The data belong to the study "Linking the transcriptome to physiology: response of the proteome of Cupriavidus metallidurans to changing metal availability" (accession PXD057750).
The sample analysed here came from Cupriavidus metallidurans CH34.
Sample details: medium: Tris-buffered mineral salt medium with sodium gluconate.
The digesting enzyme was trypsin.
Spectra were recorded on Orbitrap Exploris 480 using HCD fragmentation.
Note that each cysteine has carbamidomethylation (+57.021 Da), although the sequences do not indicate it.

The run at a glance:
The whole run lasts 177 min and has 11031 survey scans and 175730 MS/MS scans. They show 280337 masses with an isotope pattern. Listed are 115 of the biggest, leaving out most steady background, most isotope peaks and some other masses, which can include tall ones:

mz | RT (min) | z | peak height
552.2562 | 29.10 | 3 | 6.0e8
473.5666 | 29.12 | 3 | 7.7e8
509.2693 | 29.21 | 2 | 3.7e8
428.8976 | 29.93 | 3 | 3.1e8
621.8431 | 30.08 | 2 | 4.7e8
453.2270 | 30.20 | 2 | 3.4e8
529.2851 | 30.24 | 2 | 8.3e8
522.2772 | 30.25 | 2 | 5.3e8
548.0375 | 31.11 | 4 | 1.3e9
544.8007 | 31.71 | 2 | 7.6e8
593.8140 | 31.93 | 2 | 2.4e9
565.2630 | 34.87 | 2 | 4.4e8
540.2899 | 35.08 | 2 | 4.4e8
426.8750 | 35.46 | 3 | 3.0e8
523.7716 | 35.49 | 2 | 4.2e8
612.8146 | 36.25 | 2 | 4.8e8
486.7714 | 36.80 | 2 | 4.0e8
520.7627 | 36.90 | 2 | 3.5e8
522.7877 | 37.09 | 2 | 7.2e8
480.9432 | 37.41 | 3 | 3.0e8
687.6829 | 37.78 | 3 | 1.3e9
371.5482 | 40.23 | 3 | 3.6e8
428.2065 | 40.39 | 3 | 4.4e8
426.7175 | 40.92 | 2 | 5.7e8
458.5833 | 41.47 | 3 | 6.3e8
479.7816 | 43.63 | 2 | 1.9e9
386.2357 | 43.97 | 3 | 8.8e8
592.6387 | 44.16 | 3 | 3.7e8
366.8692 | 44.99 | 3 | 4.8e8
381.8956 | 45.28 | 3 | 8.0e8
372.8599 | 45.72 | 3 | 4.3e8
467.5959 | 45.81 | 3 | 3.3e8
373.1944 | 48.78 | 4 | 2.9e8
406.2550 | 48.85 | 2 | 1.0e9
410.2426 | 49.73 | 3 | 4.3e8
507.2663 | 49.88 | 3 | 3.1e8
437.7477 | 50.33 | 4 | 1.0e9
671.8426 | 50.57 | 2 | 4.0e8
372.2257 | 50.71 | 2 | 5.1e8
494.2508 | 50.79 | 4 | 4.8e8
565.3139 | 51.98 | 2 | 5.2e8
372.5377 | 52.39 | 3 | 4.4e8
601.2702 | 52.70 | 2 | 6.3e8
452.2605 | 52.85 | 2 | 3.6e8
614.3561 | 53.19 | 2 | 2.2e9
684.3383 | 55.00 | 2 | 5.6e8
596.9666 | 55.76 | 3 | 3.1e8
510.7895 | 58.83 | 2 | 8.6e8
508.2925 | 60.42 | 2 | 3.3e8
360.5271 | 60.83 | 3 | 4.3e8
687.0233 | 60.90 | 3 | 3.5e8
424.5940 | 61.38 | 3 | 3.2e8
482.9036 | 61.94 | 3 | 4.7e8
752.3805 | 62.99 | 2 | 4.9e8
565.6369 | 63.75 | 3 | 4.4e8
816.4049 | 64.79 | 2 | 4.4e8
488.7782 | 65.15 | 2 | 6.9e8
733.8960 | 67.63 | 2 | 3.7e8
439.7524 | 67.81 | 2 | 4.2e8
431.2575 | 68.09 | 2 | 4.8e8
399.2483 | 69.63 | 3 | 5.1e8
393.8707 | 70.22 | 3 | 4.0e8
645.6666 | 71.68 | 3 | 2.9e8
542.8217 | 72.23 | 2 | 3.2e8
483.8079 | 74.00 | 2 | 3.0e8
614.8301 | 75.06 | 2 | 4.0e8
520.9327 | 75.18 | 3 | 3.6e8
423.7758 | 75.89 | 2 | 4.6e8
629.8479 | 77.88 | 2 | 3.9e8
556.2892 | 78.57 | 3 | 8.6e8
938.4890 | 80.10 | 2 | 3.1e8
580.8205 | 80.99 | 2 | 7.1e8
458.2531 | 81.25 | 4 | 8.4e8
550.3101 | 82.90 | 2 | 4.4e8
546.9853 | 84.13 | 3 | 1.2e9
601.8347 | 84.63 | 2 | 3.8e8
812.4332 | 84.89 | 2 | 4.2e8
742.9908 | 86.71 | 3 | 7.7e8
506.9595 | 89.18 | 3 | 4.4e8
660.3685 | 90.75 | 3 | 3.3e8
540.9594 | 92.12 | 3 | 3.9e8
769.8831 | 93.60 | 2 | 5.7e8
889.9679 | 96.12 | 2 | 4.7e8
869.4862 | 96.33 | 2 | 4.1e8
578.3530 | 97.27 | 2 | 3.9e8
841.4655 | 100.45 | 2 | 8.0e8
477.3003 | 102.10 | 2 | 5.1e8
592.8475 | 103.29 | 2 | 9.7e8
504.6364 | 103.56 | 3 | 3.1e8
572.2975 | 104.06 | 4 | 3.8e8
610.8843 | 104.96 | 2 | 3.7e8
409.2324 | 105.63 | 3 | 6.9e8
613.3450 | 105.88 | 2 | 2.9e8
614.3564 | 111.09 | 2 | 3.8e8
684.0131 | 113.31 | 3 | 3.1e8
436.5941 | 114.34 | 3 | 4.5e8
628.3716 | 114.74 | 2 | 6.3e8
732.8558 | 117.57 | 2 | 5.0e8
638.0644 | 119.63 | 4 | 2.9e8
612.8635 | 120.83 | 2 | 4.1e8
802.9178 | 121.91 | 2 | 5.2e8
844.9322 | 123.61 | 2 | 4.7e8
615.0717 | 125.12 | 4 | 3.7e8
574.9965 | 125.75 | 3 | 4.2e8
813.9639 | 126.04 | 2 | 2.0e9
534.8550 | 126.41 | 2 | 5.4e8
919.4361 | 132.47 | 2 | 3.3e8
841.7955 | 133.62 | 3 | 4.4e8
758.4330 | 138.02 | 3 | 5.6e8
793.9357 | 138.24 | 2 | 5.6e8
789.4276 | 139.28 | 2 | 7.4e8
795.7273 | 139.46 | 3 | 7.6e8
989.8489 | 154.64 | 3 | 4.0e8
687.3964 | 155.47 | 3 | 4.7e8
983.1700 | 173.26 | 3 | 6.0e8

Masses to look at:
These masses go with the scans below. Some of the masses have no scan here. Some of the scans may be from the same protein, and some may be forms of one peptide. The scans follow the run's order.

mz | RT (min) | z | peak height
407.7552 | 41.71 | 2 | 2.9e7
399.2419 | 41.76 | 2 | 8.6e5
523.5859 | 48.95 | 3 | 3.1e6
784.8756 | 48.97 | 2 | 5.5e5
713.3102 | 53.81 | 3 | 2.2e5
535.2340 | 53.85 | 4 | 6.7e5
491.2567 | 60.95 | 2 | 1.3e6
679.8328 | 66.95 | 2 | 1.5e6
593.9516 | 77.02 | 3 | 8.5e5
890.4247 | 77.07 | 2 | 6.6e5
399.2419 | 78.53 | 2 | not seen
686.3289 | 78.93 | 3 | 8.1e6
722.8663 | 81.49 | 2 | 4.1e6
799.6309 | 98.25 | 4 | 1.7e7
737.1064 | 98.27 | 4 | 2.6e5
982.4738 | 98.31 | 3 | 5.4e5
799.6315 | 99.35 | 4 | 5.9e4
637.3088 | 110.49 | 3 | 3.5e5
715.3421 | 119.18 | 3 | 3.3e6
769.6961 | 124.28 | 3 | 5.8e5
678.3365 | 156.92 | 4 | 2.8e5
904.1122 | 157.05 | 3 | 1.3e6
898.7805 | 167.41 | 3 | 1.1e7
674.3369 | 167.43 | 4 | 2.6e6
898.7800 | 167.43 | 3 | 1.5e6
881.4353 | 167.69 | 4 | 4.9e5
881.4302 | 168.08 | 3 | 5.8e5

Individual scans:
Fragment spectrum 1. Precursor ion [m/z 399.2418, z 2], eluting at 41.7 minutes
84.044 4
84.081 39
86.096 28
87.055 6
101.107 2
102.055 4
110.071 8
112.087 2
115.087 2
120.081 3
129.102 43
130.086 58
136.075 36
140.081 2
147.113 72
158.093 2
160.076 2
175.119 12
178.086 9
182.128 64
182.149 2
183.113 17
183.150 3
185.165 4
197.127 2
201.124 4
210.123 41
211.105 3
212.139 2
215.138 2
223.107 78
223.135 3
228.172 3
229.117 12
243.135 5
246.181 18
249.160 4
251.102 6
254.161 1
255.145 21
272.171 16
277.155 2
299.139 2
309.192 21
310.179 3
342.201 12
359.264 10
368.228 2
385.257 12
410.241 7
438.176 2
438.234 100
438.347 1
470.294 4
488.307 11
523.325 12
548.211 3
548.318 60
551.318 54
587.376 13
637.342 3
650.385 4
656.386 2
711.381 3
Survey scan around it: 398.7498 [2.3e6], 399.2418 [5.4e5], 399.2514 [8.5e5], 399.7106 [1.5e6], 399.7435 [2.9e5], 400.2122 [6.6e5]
Possible identities:
1) [-17.0265]-QVVELVK (99%)
Source protein: Aminotransferase (tyrB, Q1LPM2)
Fragment annotation:
147.113,y1 +K
246.181,y2 +V
359.264,y3 +L
488.307,y4 +E
587.376,y5 +V
211.105,b2 +[-17.0265]-QV
310.179,b3 +V
129.102,y1-H2O
130.086,y1-NH3
228.172,y2-H2O
470.294,y4-H2O
84.044,a1
183.113,a2
342.201,int. VEL
84.081,imm K-NH3
86.096,imm L/I
101.107,imm K
102.055,imm E

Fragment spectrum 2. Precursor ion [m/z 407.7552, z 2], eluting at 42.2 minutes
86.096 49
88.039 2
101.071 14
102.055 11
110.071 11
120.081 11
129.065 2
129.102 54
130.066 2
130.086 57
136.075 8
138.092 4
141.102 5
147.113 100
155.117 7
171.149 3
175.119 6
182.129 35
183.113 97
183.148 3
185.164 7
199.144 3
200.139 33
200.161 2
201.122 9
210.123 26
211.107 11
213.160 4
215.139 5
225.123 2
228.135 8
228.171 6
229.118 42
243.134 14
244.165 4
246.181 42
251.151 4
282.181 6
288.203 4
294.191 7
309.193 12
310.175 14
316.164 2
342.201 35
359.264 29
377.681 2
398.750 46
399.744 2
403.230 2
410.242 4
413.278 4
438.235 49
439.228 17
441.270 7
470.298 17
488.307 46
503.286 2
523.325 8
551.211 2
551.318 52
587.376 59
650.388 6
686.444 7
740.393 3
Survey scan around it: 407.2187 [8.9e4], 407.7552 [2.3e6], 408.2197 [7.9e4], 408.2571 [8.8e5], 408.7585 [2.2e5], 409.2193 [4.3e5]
Against scan 1, the neutral mass is about 17.03 Da heavier. Recurring here: that scan's y1, y2, y3, y4 and y5. Moved by the same mass: scan 1's b2 to 228.135.
Possible identities:
1) QVVELVK (99%)
Source protein: Aminotransferase (tyrB, Q1LPM2)
Fragment annotation:
147.113,y1 +K
246.181,y2 +V
359.264,y3 +L
488.307,y4 +E
587.376,y5 +V
294.191,y5 2+
686.444,y6 +V
228.135,b2 +QV
129.102,y1-H2O
130.086,y1-NH3
228.171,y2-H2O
470.298,y4-H2O
210.123,b2-H2O
211.107,b2-NH3
309.193,b3-H2O
310.175,b3-NH3
438.235,b4-H2O
551.318,b5-H2O
650.388,b6-H2O
101.071,a1
200.139,a2
398.750,precursor-H2O 2+
171.149,int. VV-CO
185.164,int. LV-CO
199.144,int. VV
201.122,int. VE-CO
213.160,int. LV
215.139,int. EL-CO
225.123,int. EL-H2O
229.118,int. VE
243.134,int. EL
342.201,int. VEL
441.270,int. VVEL
86.096,imm L/I
102.055,imm E

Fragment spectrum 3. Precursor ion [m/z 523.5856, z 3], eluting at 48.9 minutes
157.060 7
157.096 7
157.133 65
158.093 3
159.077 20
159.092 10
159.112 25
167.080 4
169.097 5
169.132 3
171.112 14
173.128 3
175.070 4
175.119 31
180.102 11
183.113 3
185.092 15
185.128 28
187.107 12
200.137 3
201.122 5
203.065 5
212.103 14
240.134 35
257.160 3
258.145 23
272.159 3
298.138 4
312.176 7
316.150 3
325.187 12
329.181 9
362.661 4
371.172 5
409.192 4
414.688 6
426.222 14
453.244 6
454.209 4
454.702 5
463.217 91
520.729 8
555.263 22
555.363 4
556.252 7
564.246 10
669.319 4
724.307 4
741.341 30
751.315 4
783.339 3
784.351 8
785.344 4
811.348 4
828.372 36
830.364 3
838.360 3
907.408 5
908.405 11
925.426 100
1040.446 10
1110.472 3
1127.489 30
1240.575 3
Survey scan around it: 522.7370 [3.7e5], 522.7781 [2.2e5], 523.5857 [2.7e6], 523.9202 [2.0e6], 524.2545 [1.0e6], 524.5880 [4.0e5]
Possible identities:
1) ASVAISDPSWENHR (99%)
Source protein: Aminotransferase (tyrB, Q1LPM2)
Fragment annotation:
175.119,y1 +R
312.176,y2 +H
426.222,y3 +N
555.263,y4 +E
741.341,y5 +W
371.172,y5 2+
828.372,y6 +S
414.688,y6 2+
925.426,y7 +P
463.217,y7 2+
1040.446,y8 +D
520.729,y8 2+
1127.489,y9 +S
564.246,y9 2+
1240.575,y10 +I
159.077,b2 +AS
258.145,b3 +V
329.181,b4 +A
158.093,y1-NH3
409.192,y3-NH3
724.307,y5-NH3
362.661,y5-NH3 2+
811.348,y6-NH3
907.408,y7-H2O
908.405,y7-NH3
454.209,y7-H2O 2+
454.702,y7-NH3 2+
1110.472,y9-NH3
240.134,b3-H2O
157.096,int. PS-CO
157.133,int. AI-CO
159.112,int. SV-CO
167.080,int. PS-H2O
169.097,int. SV-H2O
171.112,int. VA
173.128,int. IS-CO
175.070,int. SD-CO
183.113,int. IS-H2O
185.092,int. PS
185.128,int. AI
187.107,int. SV
201.122,int. IS
203.065,int. SD
272.159,int. AIS
298.138,int. ISD-H2O
316.150,int. ISD
751.315,int. PSWENH
159.092,imm W

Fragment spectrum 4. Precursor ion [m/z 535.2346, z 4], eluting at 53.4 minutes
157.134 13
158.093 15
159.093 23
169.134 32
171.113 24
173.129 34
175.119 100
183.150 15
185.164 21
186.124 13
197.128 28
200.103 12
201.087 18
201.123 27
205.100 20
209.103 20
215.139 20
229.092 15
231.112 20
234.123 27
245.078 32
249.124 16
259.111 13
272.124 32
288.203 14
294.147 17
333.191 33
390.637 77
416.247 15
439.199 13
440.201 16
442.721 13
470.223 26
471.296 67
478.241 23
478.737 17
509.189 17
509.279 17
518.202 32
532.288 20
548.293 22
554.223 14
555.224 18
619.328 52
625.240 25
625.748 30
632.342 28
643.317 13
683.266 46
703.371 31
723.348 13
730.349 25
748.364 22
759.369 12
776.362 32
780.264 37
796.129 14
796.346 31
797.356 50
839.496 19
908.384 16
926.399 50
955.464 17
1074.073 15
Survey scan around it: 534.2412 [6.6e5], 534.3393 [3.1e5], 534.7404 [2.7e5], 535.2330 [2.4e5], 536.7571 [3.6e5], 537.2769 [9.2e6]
Possible identities:
1) HACCHNPTGVDLDEAQWK (85%)
Source protein: Aminotransferase (tyrB, Q1LPM2)
Fragment annotation:
333.191,y2 +WK
532.288,y4 +AQ
776.362,y6 +DE
209.103,b2 +HA
780.264,b6
390.637,b6 2+
518.202,b9 2+ +PTG
625.240,b11 2+ +VD
643.317,y5-H2O
509.189,b9-H2O 2+
272.124,int. GVD
470.223,int. PTGVD
159.093,imm W

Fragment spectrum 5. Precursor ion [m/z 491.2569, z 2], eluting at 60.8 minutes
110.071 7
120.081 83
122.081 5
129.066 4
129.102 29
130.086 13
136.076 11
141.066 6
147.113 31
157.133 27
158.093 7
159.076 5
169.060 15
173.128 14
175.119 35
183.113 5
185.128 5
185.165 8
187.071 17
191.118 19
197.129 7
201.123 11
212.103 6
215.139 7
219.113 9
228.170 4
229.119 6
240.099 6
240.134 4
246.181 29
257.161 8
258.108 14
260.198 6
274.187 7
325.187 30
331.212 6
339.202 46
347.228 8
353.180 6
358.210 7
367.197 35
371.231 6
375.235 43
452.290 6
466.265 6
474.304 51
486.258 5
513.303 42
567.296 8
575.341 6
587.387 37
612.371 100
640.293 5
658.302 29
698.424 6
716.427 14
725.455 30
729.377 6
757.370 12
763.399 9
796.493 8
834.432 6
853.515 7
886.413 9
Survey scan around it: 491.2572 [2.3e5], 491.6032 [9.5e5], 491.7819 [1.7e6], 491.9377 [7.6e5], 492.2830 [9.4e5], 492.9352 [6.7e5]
Possible identities:
1) FAGMVESLK (90%)
Source protein: Aminotransferase (tyrB, Q1LPM2)
Fragment annotation:
147.113,y1 +K
260.198,y2 +L
347.228,y3 +S
575.341,y5 +VE
763.399,y7 +GM
834.432,y8 +A
219.113,b2 +FA
129.102,y1-H2O
130.086,y1-NH3
191.118,a2
120.081,imm F

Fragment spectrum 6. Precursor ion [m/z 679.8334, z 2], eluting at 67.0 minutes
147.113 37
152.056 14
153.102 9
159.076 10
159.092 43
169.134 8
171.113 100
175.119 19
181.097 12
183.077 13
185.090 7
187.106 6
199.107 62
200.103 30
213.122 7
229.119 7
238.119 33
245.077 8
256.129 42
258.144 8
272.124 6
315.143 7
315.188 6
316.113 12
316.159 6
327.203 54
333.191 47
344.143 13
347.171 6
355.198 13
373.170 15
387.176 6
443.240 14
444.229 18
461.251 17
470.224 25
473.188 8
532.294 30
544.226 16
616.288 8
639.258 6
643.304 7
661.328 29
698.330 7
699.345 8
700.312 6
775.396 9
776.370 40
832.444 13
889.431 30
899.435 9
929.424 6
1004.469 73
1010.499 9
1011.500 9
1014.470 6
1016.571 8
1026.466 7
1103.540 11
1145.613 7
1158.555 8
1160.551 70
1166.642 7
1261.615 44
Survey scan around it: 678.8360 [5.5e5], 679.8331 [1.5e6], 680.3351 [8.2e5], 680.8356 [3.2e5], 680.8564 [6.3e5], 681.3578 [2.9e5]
Possible identities:
1) PTGVDLDEAQWK (99%)
Source protein: Aminotransferase (tyrB, Q1LPM2)
Fragment annotation:
147.113,y1 +K
333.191,y2 +W
461.251,y3 +Q
532.294,y4 +A
661.328,y5 +E
889.431,y7 +LD
1004.469,y8 +D
1103.540,y9 +V
1160.551,y10 +G
1261.615,y11 +T
199.107,b2 +PT
256.129,b3 +G
355.198,b4 +V
470.224,b5 +D
698.330,b7 +LD
1026.466,b10 +EAQ
443.240,y3-H2O
444.229,y3-NH3
181.097,b2-H2O
238.119,b3-H2O
171.113,a2
327.203,a4
159.076,int. TG
200.103,int. AQ
229.119,int. DL
245.077,int. DE
258.144,int. TGV
272.124,int. GVD
315.143,int. QW
316.113,int. DEA
344.143,int. DLD
373.170,int. TGVD
473.188,int. DLDE
159.092,imm W

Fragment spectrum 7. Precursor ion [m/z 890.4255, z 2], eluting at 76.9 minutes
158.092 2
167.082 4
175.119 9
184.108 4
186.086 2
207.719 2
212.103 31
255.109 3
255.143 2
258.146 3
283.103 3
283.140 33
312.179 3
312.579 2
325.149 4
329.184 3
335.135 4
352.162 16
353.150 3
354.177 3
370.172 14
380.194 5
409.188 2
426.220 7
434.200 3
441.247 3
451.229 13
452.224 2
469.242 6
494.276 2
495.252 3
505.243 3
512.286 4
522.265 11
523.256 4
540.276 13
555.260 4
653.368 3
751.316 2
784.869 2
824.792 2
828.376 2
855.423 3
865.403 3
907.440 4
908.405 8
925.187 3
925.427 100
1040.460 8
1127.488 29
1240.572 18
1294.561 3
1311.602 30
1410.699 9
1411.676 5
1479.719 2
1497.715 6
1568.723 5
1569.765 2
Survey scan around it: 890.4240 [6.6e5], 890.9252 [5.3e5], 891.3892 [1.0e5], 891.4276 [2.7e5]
Relative to scan 3, this peptide measures about 211.10 Da heavier. The peaks in common include scan 3's y2, y3, y4, y6, y7, y8, y9 and y10. Moved by the same mass: that scan's b2 to 370.172 (b4 here), b3 to 469.242 (b5 here), b4 to 540.276 (b6 here).
Possible identities:
1) PNASVAISDPSWENHR (99%)
Source protein: Aminotransferase (tyrB, Q1LPM2)
Fragment annotation:
175.119,y1 +R
312.179,y2 +H
426.220,y3 +N
555.260,y4 +E
828.376,y6 +SW
925.427,y7 +P
1040.460,y8 +D
1127.488,y9 +S
1240.572,y10 +I
1311.602,y11 +A
1497.715,y13 +SV
1568.723,y14 +A
784.869,y14 2+
212.103,b2 +PN
283.140,b3 +A
370.172,b4 +S
469.242,b5 +V
540.276,b6 +A
653.368,b7 +I
855.423,b9 +SD
158.092,y1-NH3
409.188,y3-NH3
908.405,y7-NH3
1479.719,y13-H2O
352.162,b4-H2O
353.150,b4-NH3
451.229,b5-H2O
522.265,b6-H2O
523.256,b6-NH3
184.108,a2
255.143,a3
441.247,a5
512.286,a6
186.086,int. NA
258.146,int. ASV
329.184,int. ASVA
751.316,int. PSWENH

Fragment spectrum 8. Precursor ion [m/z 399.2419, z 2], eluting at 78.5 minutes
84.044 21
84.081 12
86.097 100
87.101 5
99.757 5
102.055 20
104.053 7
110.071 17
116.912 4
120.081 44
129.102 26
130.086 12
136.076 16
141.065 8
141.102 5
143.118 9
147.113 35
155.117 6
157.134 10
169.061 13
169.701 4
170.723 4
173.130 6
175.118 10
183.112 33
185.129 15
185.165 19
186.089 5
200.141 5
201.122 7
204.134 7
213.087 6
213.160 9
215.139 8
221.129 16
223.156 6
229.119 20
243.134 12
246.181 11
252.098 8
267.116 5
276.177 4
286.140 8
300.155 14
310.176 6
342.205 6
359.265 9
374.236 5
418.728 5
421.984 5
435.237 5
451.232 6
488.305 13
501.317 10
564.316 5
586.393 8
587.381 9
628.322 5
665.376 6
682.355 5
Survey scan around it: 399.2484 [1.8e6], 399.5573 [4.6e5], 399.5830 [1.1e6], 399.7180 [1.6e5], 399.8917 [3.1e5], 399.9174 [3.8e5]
The same precursor as scan 1, but 37 min later. Shared peaks include that scan's b3, y1, y2, y3, y4 and y5.
Possible identities:
1) [-17.0265]-QVVELVK (99%)
Source protein: Aminotransferase (tyrB, Q1LPM2)
Fragment annotation:
147.113,y1 +K
246.181,y2 +V
359.265,y3 +L
488.305,y4 +E
587.381,y5 +V
310.176,b3 +[-17.0265]-QVV
129.102,y1-H2O
130.086,y1-NH3
84.044,a1
183.112,a2
84.081,imm K-NH3
86.097,imm L/I
102.055,imm E
87.101,imm L/I 13C

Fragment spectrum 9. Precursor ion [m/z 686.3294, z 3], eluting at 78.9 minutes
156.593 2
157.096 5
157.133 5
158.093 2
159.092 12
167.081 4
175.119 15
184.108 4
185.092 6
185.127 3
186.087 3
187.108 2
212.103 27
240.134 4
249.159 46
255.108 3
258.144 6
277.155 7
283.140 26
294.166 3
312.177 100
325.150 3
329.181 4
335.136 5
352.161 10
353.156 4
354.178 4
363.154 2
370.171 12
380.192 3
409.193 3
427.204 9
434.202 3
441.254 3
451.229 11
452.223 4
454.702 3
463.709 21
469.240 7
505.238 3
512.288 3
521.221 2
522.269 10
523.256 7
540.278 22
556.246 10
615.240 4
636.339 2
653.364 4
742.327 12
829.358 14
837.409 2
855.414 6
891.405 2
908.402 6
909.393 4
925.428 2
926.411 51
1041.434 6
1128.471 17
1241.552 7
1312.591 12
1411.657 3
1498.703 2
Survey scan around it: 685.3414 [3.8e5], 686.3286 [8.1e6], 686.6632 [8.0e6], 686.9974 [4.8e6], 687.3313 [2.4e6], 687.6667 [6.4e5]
Possible identities:
1) LYPNASVAISDPSWEN[+0.9840]HR (99%)
Source protein: Aminotransferase (tyrB, Q1LPM2)
Fragment annotation:
175.119,y1 +R
312.177,y2 +H
156.593,y2 2+
427.204,y3 +N[+0.9840]
556.246,y4 +E
742.327,y5 +W
829.358,y6 +S
926.411,y7 +P
463.709,y7 2+
1041.434,y8 +D
521.221,y8 2+
1128.471,y9 +S
1241.552,y10 +I
1312.591,y11 +A
1411.657,y12 +V
1498.703,y13 +S
277.155,b2 +LY
158.093,y1-NH3
294.166,y2-H2O
409.193,y3-H2O
363.154,y5-NH3 2+
908.402,y7-H2O
454.702,y7-H2O 2+
249.159,a2
157.096,int. PS-CO
157.133,int. AI-CO
167.081,int. PS-H2O
184.108,int. PN-CO
185.092,int. PS
185.127,int. AI
186.087,int. NA
187.108,int. SV
212.103,int. PN
240.134,int. ASV-H2O
258.144,int. ASV
283.140,int. PNA
329.181,int. ASVA
370.171,int. PNAS
469.240,int. PNASV
540.278,int. PNASVA
615.240,int. PSWEN[+0.9840]
159.092,imm W

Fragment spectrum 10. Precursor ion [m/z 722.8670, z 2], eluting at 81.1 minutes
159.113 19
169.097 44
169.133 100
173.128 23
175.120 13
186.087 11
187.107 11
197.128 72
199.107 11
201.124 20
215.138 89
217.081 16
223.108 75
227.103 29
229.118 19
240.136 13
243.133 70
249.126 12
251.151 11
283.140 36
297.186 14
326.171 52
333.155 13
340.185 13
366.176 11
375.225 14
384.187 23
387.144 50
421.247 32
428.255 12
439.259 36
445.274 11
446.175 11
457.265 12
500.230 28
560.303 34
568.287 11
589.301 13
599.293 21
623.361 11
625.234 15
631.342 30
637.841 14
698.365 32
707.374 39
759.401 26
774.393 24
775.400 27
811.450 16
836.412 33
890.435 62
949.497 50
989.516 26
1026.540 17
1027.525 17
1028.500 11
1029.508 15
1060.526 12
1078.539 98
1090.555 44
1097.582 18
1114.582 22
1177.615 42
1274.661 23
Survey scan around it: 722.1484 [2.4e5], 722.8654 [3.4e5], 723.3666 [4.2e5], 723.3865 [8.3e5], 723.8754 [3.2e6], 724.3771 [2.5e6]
Possible identities:
1) SYPANTIVVLHAC (95%)
Source protein: Aminotransferase (tyrB, Q1LPM2)
Fragment annotation:
387.144,y3 +HAC
500.230,y4 +L
599.293,y5 +V
698.365,y6 +V
811.450,y7 +I
1026.540,y9 +NT
1097.582,y10 +A
589.301,y11-NH3 2+
223.108,a2

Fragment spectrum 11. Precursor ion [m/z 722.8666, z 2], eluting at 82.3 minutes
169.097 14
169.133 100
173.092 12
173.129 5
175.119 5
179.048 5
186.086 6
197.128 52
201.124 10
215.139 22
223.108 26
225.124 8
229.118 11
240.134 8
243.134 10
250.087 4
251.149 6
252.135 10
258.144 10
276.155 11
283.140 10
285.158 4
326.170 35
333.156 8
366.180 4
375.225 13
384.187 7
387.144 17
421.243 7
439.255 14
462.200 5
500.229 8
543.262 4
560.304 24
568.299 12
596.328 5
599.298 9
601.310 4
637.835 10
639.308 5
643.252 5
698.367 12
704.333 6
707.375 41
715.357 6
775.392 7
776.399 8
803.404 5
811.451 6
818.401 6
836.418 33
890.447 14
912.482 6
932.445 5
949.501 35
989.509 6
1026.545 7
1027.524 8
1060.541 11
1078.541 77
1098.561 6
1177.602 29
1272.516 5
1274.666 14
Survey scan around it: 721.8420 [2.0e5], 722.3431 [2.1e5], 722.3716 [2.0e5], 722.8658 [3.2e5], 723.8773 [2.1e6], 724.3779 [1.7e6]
The same precursor as scan 10. The peaks in common include that scan's y3, y4, y5, y6, y7 and y9.
Possible identities:
1) SYPANTIVVLHAC (90%)
Source protein: Aminotransferase (tyrB, Q1LPM2)
Fragment annotation:
179.048,y1 +C
250.087,y2 +A
387.144,y3 +H
500.229,y4 +L
599.298,y5 +V
698.367,y6 +V
811.451,y7 +I
1026.545,y9 +NT
1177.602,y11-NH3
223.108,a2

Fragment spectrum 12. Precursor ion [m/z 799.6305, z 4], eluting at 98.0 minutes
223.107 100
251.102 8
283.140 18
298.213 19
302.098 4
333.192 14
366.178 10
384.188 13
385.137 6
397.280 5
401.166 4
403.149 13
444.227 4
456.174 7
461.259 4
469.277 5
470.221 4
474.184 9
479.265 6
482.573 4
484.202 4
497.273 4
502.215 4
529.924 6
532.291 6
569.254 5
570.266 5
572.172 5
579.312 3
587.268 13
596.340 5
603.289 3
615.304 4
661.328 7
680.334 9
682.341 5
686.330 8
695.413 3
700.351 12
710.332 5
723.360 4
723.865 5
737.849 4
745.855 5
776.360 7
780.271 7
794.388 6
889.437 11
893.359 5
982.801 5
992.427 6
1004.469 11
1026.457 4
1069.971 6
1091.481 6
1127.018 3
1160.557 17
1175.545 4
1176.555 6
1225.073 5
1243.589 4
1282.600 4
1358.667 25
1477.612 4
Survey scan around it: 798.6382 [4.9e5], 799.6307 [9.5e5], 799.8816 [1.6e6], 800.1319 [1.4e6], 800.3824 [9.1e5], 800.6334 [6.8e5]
Compared with scan 4, this peptide measures about 1057.58 Da heavier. The peaks in common include that scan's y2, y4 and y6.
Possible identities:
1) SYPANTIVVLHACCHNPTGVDLDEAQWK (90%)
Source protein: Aminotransferase (tyrB, Q1LPM2)
Fragment annotation:
333.192,y2 +WK
461.259,y3 +Q
532.291,y4 +A
661.328,y5 +E
776.360,y6 +D
889.437,y7 +L
1004.469,y8 +D
1160.557,y10 +GV
1358.667,y12 +PT
1175.545,y20 2+
1225.073,y21 2+ +V
251.102,b2 +SY
444.227,y3-NH3
1243.589,y11-H2O
992.427,y17-NH3 2+
223.107,a2
283.140,int. PAN
384.188,int. PANT
497.273,int. PANTI
572.172,int. CCHN
596.340,int. PANTIV

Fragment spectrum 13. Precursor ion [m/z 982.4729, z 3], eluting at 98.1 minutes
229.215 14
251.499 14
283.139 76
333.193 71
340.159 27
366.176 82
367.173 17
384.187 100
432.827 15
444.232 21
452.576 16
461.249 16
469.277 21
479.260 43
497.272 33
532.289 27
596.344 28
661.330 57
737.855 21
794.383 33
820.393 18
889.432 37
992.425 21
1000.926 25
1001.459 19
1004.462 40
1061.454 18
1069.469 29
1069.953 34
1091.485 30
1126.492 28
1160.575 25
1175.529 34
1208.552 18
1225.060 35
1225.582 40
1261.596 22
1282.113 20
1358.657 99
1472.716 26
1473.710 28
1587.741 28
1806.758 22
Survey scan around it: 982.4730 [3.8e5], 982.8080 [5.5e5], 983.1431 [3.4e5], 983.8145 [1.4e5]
Relative to scan 12, this peptide measures about 250.10 Da lighter. Shared peaks include that scan's y4, y5, y7, y8, y10, y12, y20 2+ and y21 2+.
Possible identities:
1) PANTIVVLHACCHNPTGVDLDEAQWK (99%)
Source protein: Aminotransferase (tyrB, Q1LPM2)
Fragment annotation:
333.193,y2 +WK
461.249,y3 +Q
532.289,y4 +A
661.330,y5 +E
889.432,y7 +LD
1004.462,y8 +D
1160.575,y10 +GV
1261.596,y11 +T
1358.657,y12 +P
1472.716,y13 +N
1000.926,y17 2+
1069.469,y18 2+ +H
1175.529,y20 2+ +VL
1225.060,y21 2+ +V
283.139,b3 +PAN
384.187,b4 +T
497.272,b5 +I
596.344,b6 +V
1473.710,b13
1587.741,b14 +N
794.383,b14 2+
444.232,y3-NH3
992.425,y17-NH3 2+
366.176,b4-H2O
479.260,b5-H2O
469.277,a5

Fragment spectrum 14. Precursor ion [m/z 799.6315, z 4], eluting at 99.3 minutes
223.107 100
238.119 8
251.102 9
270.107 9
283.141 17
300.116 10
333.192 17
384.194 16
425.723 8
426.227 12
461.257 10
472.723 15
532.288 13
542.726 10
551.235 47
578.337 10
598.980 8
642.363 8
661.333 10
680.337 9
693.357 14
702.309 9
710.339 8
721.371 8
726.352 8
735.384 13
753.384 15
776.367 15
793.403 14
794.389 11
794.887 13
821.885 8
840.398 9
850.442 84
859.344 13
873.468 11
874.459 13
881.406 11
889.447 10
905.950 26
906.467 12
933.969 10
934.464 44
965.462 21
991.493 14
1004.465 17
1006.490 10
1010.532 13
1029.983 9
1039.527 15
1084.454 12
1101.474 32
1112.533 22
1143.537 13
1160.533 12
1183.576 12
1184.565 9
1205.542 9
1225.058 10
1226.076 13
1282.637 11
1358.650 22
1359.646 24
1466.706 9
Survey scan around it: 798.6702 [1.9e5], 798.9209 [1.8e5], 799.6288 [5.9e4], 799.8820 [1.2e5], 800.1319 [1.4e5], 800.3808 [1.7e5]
The same precursor as scan 12. Recurring here: that scan's y3, y4, y5, y6, y7, y8, y12 and y21 2+.
Possible identities:
1) SYPANTIVVLHACCHNPTGVDLDEAQWK (90%)
Source protein: Aminotransferase (tyrB, Q1LPM2)
Fragment annotation:
333.192,y2 +WK
461.257,y3 +Q
532.288,y4 +A
661.333,y5 +E
776.367,y6 +D
889.447,y7 +L
1004.465,y8 +D
1358.650,y12
1225.058,y21 2+
251.102,b2 +SY
1143.537,y10-NH3
223.107,a2
283.141,int. PAN
1359.646,y12 13C

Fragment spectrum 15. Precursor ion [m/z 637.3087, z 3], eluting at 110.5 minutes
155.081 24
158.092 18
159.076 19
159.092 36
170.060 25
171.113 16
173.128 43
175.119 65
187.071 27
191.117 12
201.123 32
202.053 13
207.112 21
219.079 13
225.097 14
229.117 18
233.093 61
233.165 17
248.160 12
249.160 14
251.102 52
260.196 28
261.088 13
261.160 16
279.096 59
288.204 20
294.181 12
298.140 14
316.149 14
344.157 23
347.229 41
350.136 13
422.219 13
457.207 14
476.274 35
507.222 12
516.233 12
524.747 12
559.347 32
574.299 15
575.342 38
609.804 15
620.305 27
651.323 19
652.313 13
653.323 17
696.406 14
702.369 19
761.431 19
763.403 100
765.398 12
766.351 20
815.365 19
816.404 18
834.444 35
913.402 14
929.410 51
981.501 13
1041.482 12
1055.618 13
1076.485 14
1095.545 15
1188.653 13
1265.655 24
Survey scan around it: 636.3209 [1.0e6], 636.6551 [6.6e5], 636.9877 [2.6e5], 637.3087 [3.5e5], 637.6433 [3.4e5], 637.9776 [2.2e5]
Compared with scan 5, this peptide measures about 928.41 Da heavier. The peaks in common include scan 5's y2, y3, y5, y7 and y8.
Possible identities:
1) YDAASHGLNFAGMVESLK (99%)
Source protein: Aminotransferase (tyrB, Q1LPM2)
Fragment annotation:
260.196,y2 +LK
347.229,y3 +S
476.274,y4 +E
575.342,y5 +V
763.403,y7 +GM
834.444,y8 +A
981.501,y9 +F
1095.545,y10 +N
1265.655,y12 +GL
816.404,y16 2+
279.096,b2 +YD
350.136,b3 +A
815.365,b8
929.410,b9 +N
1076.485,b10 +F
261.088,b2-H2O
251.102,a2
298.140,int. VES-H2O
316.149,int. VES

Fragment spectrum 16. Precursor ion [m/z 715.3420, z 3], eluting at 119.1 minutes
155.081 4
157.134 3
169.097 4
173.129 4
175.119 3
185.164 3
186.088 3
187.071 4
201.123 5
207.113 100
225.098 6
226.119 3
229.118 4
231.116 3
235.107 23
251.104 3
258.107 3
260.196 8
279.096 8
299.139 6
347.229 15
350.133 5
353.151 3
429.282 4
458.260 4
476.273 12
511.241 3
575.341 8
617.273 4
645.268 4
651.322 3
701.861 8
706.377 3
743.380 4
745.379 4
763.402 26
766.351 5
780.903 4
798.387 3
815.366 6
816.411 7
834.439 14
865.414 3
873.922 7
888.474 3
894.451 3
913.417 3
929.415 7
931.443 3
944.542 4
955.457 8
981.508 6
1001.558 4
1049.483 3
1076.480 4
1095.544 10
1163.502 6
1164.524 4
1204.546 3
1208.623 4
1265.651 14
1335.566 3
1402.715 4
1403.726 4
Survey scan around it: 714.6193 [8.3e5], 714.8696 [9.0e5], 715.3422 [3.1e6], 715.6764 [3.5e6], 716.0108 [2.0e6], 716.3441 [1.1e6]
Compared with scan 15, this peptide measures about 234.10 Da heavier. Shared peaks include that scan's y4, y5, y7, y8, y9, y10, y12 and y16 2+. Shifted by that mass: scan 15's b8 to 1049.483 (b10 here), b9 to 1163.502 (b11 here).
Possible identities:
1) AYYDAASHGLNFAGMVESLK (99%)
Source protein: Aminotransferase (tyrB, Q1LPM2)
Fragment annotation:
260.196,y2 +LK
347.229,y3 +S
476.273,y4 +E
575.341,y5 +V
706.377,y6 +M
763.402,y7 +G
834.439,y8 +A
981.508,y9 +F
1095.544,y10 +N
1208.623,y11 +L
1265.651,y12 +G
1402.715,y13 +H
701.861,y13 2+
745.379,y14 2+ +S
780.903,y15 2+ +A
816.411,y16 2+ +A
873.922,y17 2+ +D
955.457,y18 2+ +Y
235.107,b2 +AY
1049.483,b10
1163.502,b11 +N
458.260,y4-H2O
865.414,y17-NH3 2+
207.113,a2
173.129,int. SL-CO
187.071,int. DA
201.123,int. SL
225.098,int. SH
229.118,int. VE
231.116,int. MV
251.104,int. YD-CO
258.107,int. DAA
279.096,int. YD
350.133,int. YDA
1403.726,y13 13C

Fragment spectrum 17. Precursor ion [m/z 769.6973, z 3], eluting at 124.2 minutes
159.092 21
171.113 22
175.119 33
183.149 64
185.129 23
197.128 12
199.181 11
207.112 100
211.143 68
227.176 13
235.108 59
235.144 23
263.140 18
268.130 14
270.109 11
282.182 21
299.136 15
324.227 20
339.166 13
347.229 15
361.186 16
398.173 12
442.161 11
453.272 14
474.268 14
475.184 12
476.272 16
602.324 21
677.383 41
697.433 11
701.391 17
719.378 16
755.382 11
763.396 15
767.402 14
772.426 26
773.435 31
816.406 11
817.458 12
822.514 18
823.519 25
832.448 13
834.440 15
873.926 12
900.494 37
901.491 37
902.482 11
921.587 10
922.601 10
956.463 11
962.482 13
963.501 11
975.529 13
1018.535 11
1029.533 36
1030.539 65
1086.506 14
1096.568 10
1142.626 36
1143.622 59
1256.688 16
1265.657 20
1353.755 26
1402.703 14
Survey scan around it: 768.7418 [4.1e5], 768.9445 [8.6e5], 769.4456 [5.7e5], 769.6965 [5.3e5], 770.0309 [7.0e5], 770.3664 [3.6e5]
Compared with scan 16, the neutral mass is about 163.07 Da heavier. Recurring here: scan 16's y3, y4, y7, y8, y12, y13, y16 2+ and y17 2+. Shifted by that mass: that scan's b2 to 398.173 (b3 here).
Possible identities:
1) YAYYDAASHGLNFAGMVESLK (99%)
Source protein: Aminotransferase (tyrB, Q1LPM2)
Fragment annotation:
347.229,y3 +SLK
476.272,y4 +E
763.396,y7 +GMV
834.440,y8 +A
1265.657,y12
1402.703,y13 +H
816.406,y16 2+ +AAS
873.926,y17 2+ +D
235.108,b2 +YA
398.173,b3 +Y
963.501,y9-H2O
207.112,a2
442.161,int. YYD

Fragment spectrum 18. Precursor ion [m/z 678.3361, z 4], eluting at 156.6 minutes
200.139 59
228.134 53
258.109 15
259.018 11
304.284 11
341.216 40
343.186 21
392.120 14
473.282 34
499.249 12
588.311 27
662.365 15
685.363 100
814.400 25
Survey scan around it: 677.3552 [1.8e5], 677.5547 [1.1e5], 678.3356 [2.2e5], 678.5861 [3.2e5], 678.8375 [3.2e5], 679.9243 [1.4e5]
Possible identities:
1) NLIPFLDM[+15.9949]AYQGFAEGIEPDGAAVR (90%)
Source protein: Aminotransferase (tyrB, Q1LPM2)
Fragment annotation:
473.282,y5
588.311,y6 +D
685.363,y7 +P
343.186,y7 2+
814.400,y8 +E
228.134,b2 +NL
341.216,b3 +I
200.139,a2
258.109,int. AEG

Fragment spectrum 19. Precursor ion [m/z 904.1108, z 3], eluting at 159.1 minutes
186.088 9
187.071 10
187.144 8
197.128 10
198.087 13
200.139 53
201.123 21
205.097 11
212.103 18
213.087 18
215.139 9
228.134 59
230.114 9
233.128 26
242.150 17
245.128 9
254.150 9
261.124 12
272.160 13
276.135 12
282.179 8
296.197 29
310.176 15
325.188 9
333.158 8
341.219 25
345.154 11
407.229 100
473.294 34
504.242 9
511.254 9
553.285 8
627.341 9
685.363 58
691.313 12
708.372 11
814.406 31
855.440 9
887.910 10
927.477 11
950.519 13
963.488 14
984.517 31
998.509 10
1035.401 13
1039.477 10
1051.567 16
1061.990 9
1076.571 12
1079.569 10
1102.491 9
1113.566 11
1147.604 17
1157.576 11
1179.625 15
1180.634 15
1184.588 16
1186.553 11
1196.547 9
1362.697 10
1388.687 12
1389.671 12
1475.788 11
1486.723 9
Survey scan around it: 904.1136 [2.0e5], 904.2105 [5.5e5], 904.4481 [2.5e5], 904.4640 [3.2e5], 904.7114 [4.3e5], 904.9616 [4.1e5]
The same neutral mass as scan 18, in a different charge state, but 3 min later. The peaks in common include scan 18's b2, b3, y7 and y8.
Possible identities:
1) NLIPFLDM[+15.9949]AYQGFAEGIEPDGAAVR (90%)
Source protein: Aminotransferase (tyrB, Q1LPM2)
Fragment annotation:
685.363,y7
814.406,y8 +E
927.477,y9 +I
984.517,y10 +G
1113.566,y11 +E
1184.588,y12 +A
1388.687,y14 +GF
228.134,b2 +NL
341.219,b3 +I
200.139,a2
242.150,int. AAV
276.135,int. GFA
333.158,int. QGF
511.254,int. PDGAAV
691.313,int. PFLDM[+15.9949]A

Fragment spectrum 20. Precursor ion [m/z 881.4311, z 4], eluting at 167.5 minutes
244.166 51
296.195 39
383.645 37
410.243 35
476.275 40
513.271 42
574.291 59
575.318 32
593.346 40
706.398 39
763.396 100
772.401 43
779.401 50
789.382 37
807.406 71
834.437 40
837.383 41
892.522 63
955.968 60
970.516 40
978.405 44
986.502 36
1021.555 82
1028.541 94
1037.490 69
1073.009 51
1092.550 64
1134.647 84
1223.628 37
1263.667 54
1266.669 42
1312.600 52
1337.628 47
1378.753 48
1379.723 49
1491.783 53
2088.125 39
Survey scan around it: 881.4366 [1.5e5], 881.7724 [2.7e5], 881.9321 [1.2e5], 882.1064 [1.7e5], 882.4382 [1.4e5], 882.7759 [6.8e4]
Against scan 17, the neutral mass is about 1215.63 Da heavier. The peaks in common include scan 17's y4, y7 and y8.
Possible identities:
1) ALFEAAGFPVVNYAYYDAASHGLNFAGMVESLK (60%)
Source protein: Aminotransferase (tyrB, Q1LPM2), if the peptide is right
Fragment annotation:
476.275,y4
763.396,y7 +GMV
834.437,y8 +A
807.406,b8
1379.723,b13
789.382,b8-H2O

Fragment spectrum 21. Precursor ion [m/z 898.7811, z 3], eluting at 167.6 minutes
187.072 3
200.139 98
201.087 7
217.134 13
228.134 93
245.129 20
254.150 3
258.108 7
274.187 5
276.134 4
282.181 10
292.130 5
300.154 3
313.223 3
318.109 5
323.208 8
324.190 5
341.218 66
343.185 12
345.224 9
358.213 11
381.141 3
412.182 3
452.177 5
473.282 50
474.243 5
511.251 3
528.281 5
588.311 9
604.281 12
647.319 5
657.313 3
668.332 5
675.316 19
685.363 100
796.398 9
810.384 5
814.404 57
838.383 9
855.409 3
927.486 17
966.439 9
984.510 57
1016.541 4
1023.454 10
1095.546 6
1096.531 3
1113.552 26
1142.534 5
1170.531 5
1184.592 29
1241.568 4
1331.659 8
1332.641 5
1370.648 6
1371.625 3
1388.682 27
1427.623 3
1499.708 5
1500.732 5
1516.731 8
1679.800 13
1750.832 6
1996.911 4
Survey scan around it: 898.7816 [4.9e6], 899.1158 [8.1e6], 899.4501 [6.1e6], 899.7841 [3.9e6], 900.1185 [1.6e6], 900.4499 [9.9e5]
Against scan 19, the neutral mass is about 15.99 Da lighter. Recurring here: scan 19's b3, y7, y8, y9, y10, y11, y12 and y14.
Possible identities:
1) NLIPFLDMAYQGFAEGIEPDGAAVR (99%)
Source protein: Aminotransferase (tyrB, Q1LPM2)
Fragment annotation:
274.187,y2 +VR
345.224,y3 +A
473.282,y5 +GA
588.311,y6 +D
685.363,y7 +P
343.185,y7 2+
814.404,y8 +E
927.486,y9 +I
984.510,y10 +G
1113.552,y11 +E
1184.592,y12 +A
1331.659,y13 +F
1388.682,y14 +G
1516.731,y15 +Q
1679.800,y16 +Y
1750.832,y17 +A
1996.911,y19 +DM
228.134,b2 +NL
341.218,b3 +I
668.332,y7-NH3
796.398,y8-H2O
1095.546,y11-H2O
1096.531,y11-NH3
1499.708,y15-NH3
323.208,b3-H2O
324.190,b3-NH3
200.139,a2
313.223,a3
187.072,int. EG
201.087,int. AE
217.134,int. PF-CO
245.129,int. PF
258.108,int. AEG
276.134,int. GFA
292.130,int. YQ
300.154,int. EGI
318.109,int. DMA
358.213,int. IPF
412.182,int. PDGAA
511.251,int. PDGAAV
604.281,int. PFLDM
675.316,int. PFLDMA

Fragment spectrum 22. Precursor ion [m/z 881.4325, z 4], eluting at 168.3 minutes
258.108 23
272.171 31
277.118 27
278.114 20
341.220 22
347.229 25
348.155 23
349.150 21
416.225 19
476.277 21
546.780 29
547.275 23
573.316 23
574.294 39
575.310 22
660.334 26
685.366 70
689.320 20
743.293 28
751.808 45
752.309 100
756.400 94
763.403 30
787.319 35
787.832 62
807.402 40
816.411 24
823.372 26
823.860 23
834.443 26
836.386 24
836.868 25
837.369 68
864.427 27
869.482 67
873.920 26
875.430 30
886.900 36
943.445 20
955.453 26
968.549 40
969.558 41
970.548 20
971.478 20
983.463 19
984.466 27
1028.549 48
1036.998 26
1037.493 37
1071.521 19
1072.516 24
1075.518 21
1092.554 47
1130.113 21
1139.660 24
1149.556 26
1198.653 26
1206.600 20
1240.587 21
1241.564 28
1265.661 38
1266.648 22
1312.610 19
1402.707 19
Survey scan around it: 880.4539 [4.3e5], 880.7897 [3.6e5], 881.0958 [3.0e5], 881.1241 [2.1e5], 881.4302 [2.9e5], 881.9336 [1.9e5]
Relative to scan 17, the neutral mass is about 1215.63 Da heavier. The peaks in common include that scan's y3, y4, y7, y8, y12, y13, y16 2+ and y17 2+.
Possible identities:
1) ALFEAAGFPVVNYAYYDAASHGLNFAGMVESLK (90%)
Source protein: Aminotransferase (tyrB, Q1LPM2)
Fragment annotation:
347.229,y3 +SLK
476.277,y4 +E
763.403,y7 +GMV
834.443,y8 +A
1265.661,y12
1402.707,y13 +H
816.411,y16 2+ +AAS
873.920,y17 2+ +D
955.453,y18 2+ +Y
1036.998,y19 2+ +Y
1072.516,y20 2+ +A
660.334,b7
807.402,b8 +F
1037.493,y19 2+ 13C

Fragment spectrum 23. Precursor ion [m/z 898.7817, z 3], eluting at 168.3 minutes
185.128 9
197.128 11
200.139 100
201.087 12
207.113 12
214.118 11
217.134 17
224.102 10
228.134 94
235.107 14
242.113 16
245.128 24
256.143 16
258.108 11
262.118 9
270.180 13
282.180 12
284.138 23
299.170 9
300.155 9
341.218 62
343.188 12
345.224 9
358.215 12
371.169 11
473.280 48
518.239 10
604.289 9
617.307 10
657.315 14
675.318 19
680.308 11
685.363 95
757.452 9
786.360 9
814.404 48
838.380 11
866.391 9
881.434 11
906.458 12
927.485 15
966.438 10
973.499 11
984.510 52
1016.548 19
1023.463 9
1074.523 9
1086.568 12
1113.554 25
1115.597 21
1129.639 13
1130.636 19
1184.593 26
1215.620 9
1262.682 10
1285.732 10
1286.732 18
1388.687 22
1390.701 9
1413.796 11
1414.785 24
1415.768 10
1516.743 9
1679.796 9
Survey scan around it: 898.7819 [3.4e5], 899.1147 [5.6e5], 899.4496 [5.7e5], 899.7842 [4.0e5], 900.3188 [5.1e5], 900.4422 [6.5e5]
Same precursor as scan 21. Shared peaks include that scan's y8, y9, y10, y11, y12, y14, y15 and y16.
Possible identities:
1) NLIPFLDMAYQGFAEGIEPDGAAVR (99%)
Source protein: Aminotransferase (tyrB, Q1LPM2)
Fragment annotation:
345.224,y3 +AVR
473.280,y5 +GA
685.363,y7 +PD
343.188,y7 2+
814.404,y8 +E
927.485,y9 +I
984.510,y10 +G
1113.554,y11 +E
1184.593,y12 +A
1388.687,y14 +GF
1516.743,y15 +Q
1679.796,y16 +Y
228.134,b2 +NL
341.218,b3 +I
200.139,a2
201.087,int. AE
207.113,int. AY-CO
217.134,int. PF-CO
235.107,int. AY
245.128,int. PF
258.108,int. AEG
299.170,int. GAAV
300.155,int. EGI
358.215,int. IPF
675.318,int. PFLDMA

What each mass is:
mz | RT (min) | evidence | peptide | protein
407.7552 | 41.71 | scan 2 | QVVELVK | tyrB
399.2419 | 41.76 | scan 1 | [-17.0265]-QVVELVK | tyrB
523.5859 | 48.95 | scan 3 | ASVAISDPSWENHR | tyrB
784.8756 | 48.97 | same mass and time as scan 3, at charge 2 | ASVAISDPSWENHR | tyrB
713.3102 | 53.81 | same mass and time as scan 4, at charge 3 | HACCHNPTGVDLDEAQWK | tyrB
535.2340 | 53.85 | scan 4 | HACCHNPTGVDLDEAQWK | tyrB
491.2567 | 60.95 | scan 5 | FAGMVESLK | tyrB
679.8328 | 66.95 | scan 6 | PTGVDLDEAQWK | tyrB
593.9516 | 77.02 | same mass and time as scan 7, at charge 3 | PNASVAISDPSWENHR | tyrB
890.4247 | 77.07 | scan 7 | PNASVAISDPSWENHR | tyrB
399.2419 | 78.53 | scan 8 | [-17.0265]-QVVELVK | tyrB
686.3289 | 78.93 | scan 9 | LYPNASVAISDPSWEN[+0.9840]HR | tyrB
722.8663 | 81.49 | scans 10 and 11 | SYPANTIVVLHAC | tyrB
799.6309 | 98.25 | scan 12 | SYPANTIVVLHACCHNPTGVDLDEAQWK | tyrB
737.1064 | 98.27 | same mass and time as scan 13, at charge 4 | PANTIVVLHACCHNPTGVDLDEAQWK | tyrB
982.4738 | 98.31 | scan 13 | PANTIVVLHACCHNPTGVDLDEAQWK | tyrB
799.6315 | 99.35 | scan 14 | SYPANTIVVLHACCHNPTGVDLDEAQWK | tyrB
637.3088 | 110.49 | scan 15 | YDAASHGLNFAGMVESLK | tyrB
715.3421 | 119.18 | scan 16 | AYYDAASHGLNFAGMVESLK | tyrB
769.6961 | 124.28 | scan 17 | YAYYDAASHGLNFAGMVESLK | tyrB
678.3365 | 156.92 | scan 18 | NLIPFLDM[+15.9949]AYQGFAEGIEPDGAAVR | tyrB
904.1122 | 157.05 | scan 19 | NLIPFLDM[+15.9949]AYQGFAEGIEPDGAAVR | tyrB
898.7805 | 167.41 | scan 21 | NLIPFLDMAYQGFAEGIEPDGAAVR | tyrB
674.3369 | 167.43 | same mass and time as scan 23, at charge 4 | NLIPFLDMAYQGFAEGIEPDGAAVR | tyrB
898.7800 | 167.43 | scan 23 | NLIPFLDMAYQGFAEGIEPDGAAVR | tyrB
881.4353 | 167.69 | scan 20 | ALFEAAGFPVVNYAYYDAASHGLNFAGMVESLK (uncertain) | tyrB, if the peptide is right
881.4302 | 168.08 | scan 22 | ALFEAAGFPVVNYAYYDAASHGLNFAGMVESLK | tyrB

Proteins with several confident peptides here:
- Scans 1, 2, 3, 4, 5, 6, 7, 8, 9, 10, 11, 12, 13, 14, 15, 16, 17, 18, 19, 21, 22 and 23: 15 peptides of Aminotransferase (tyrB, Q1LPM2). These scans cover residues 119-204 and 207-231 of its 398 residues. Scan 20 may belong here too.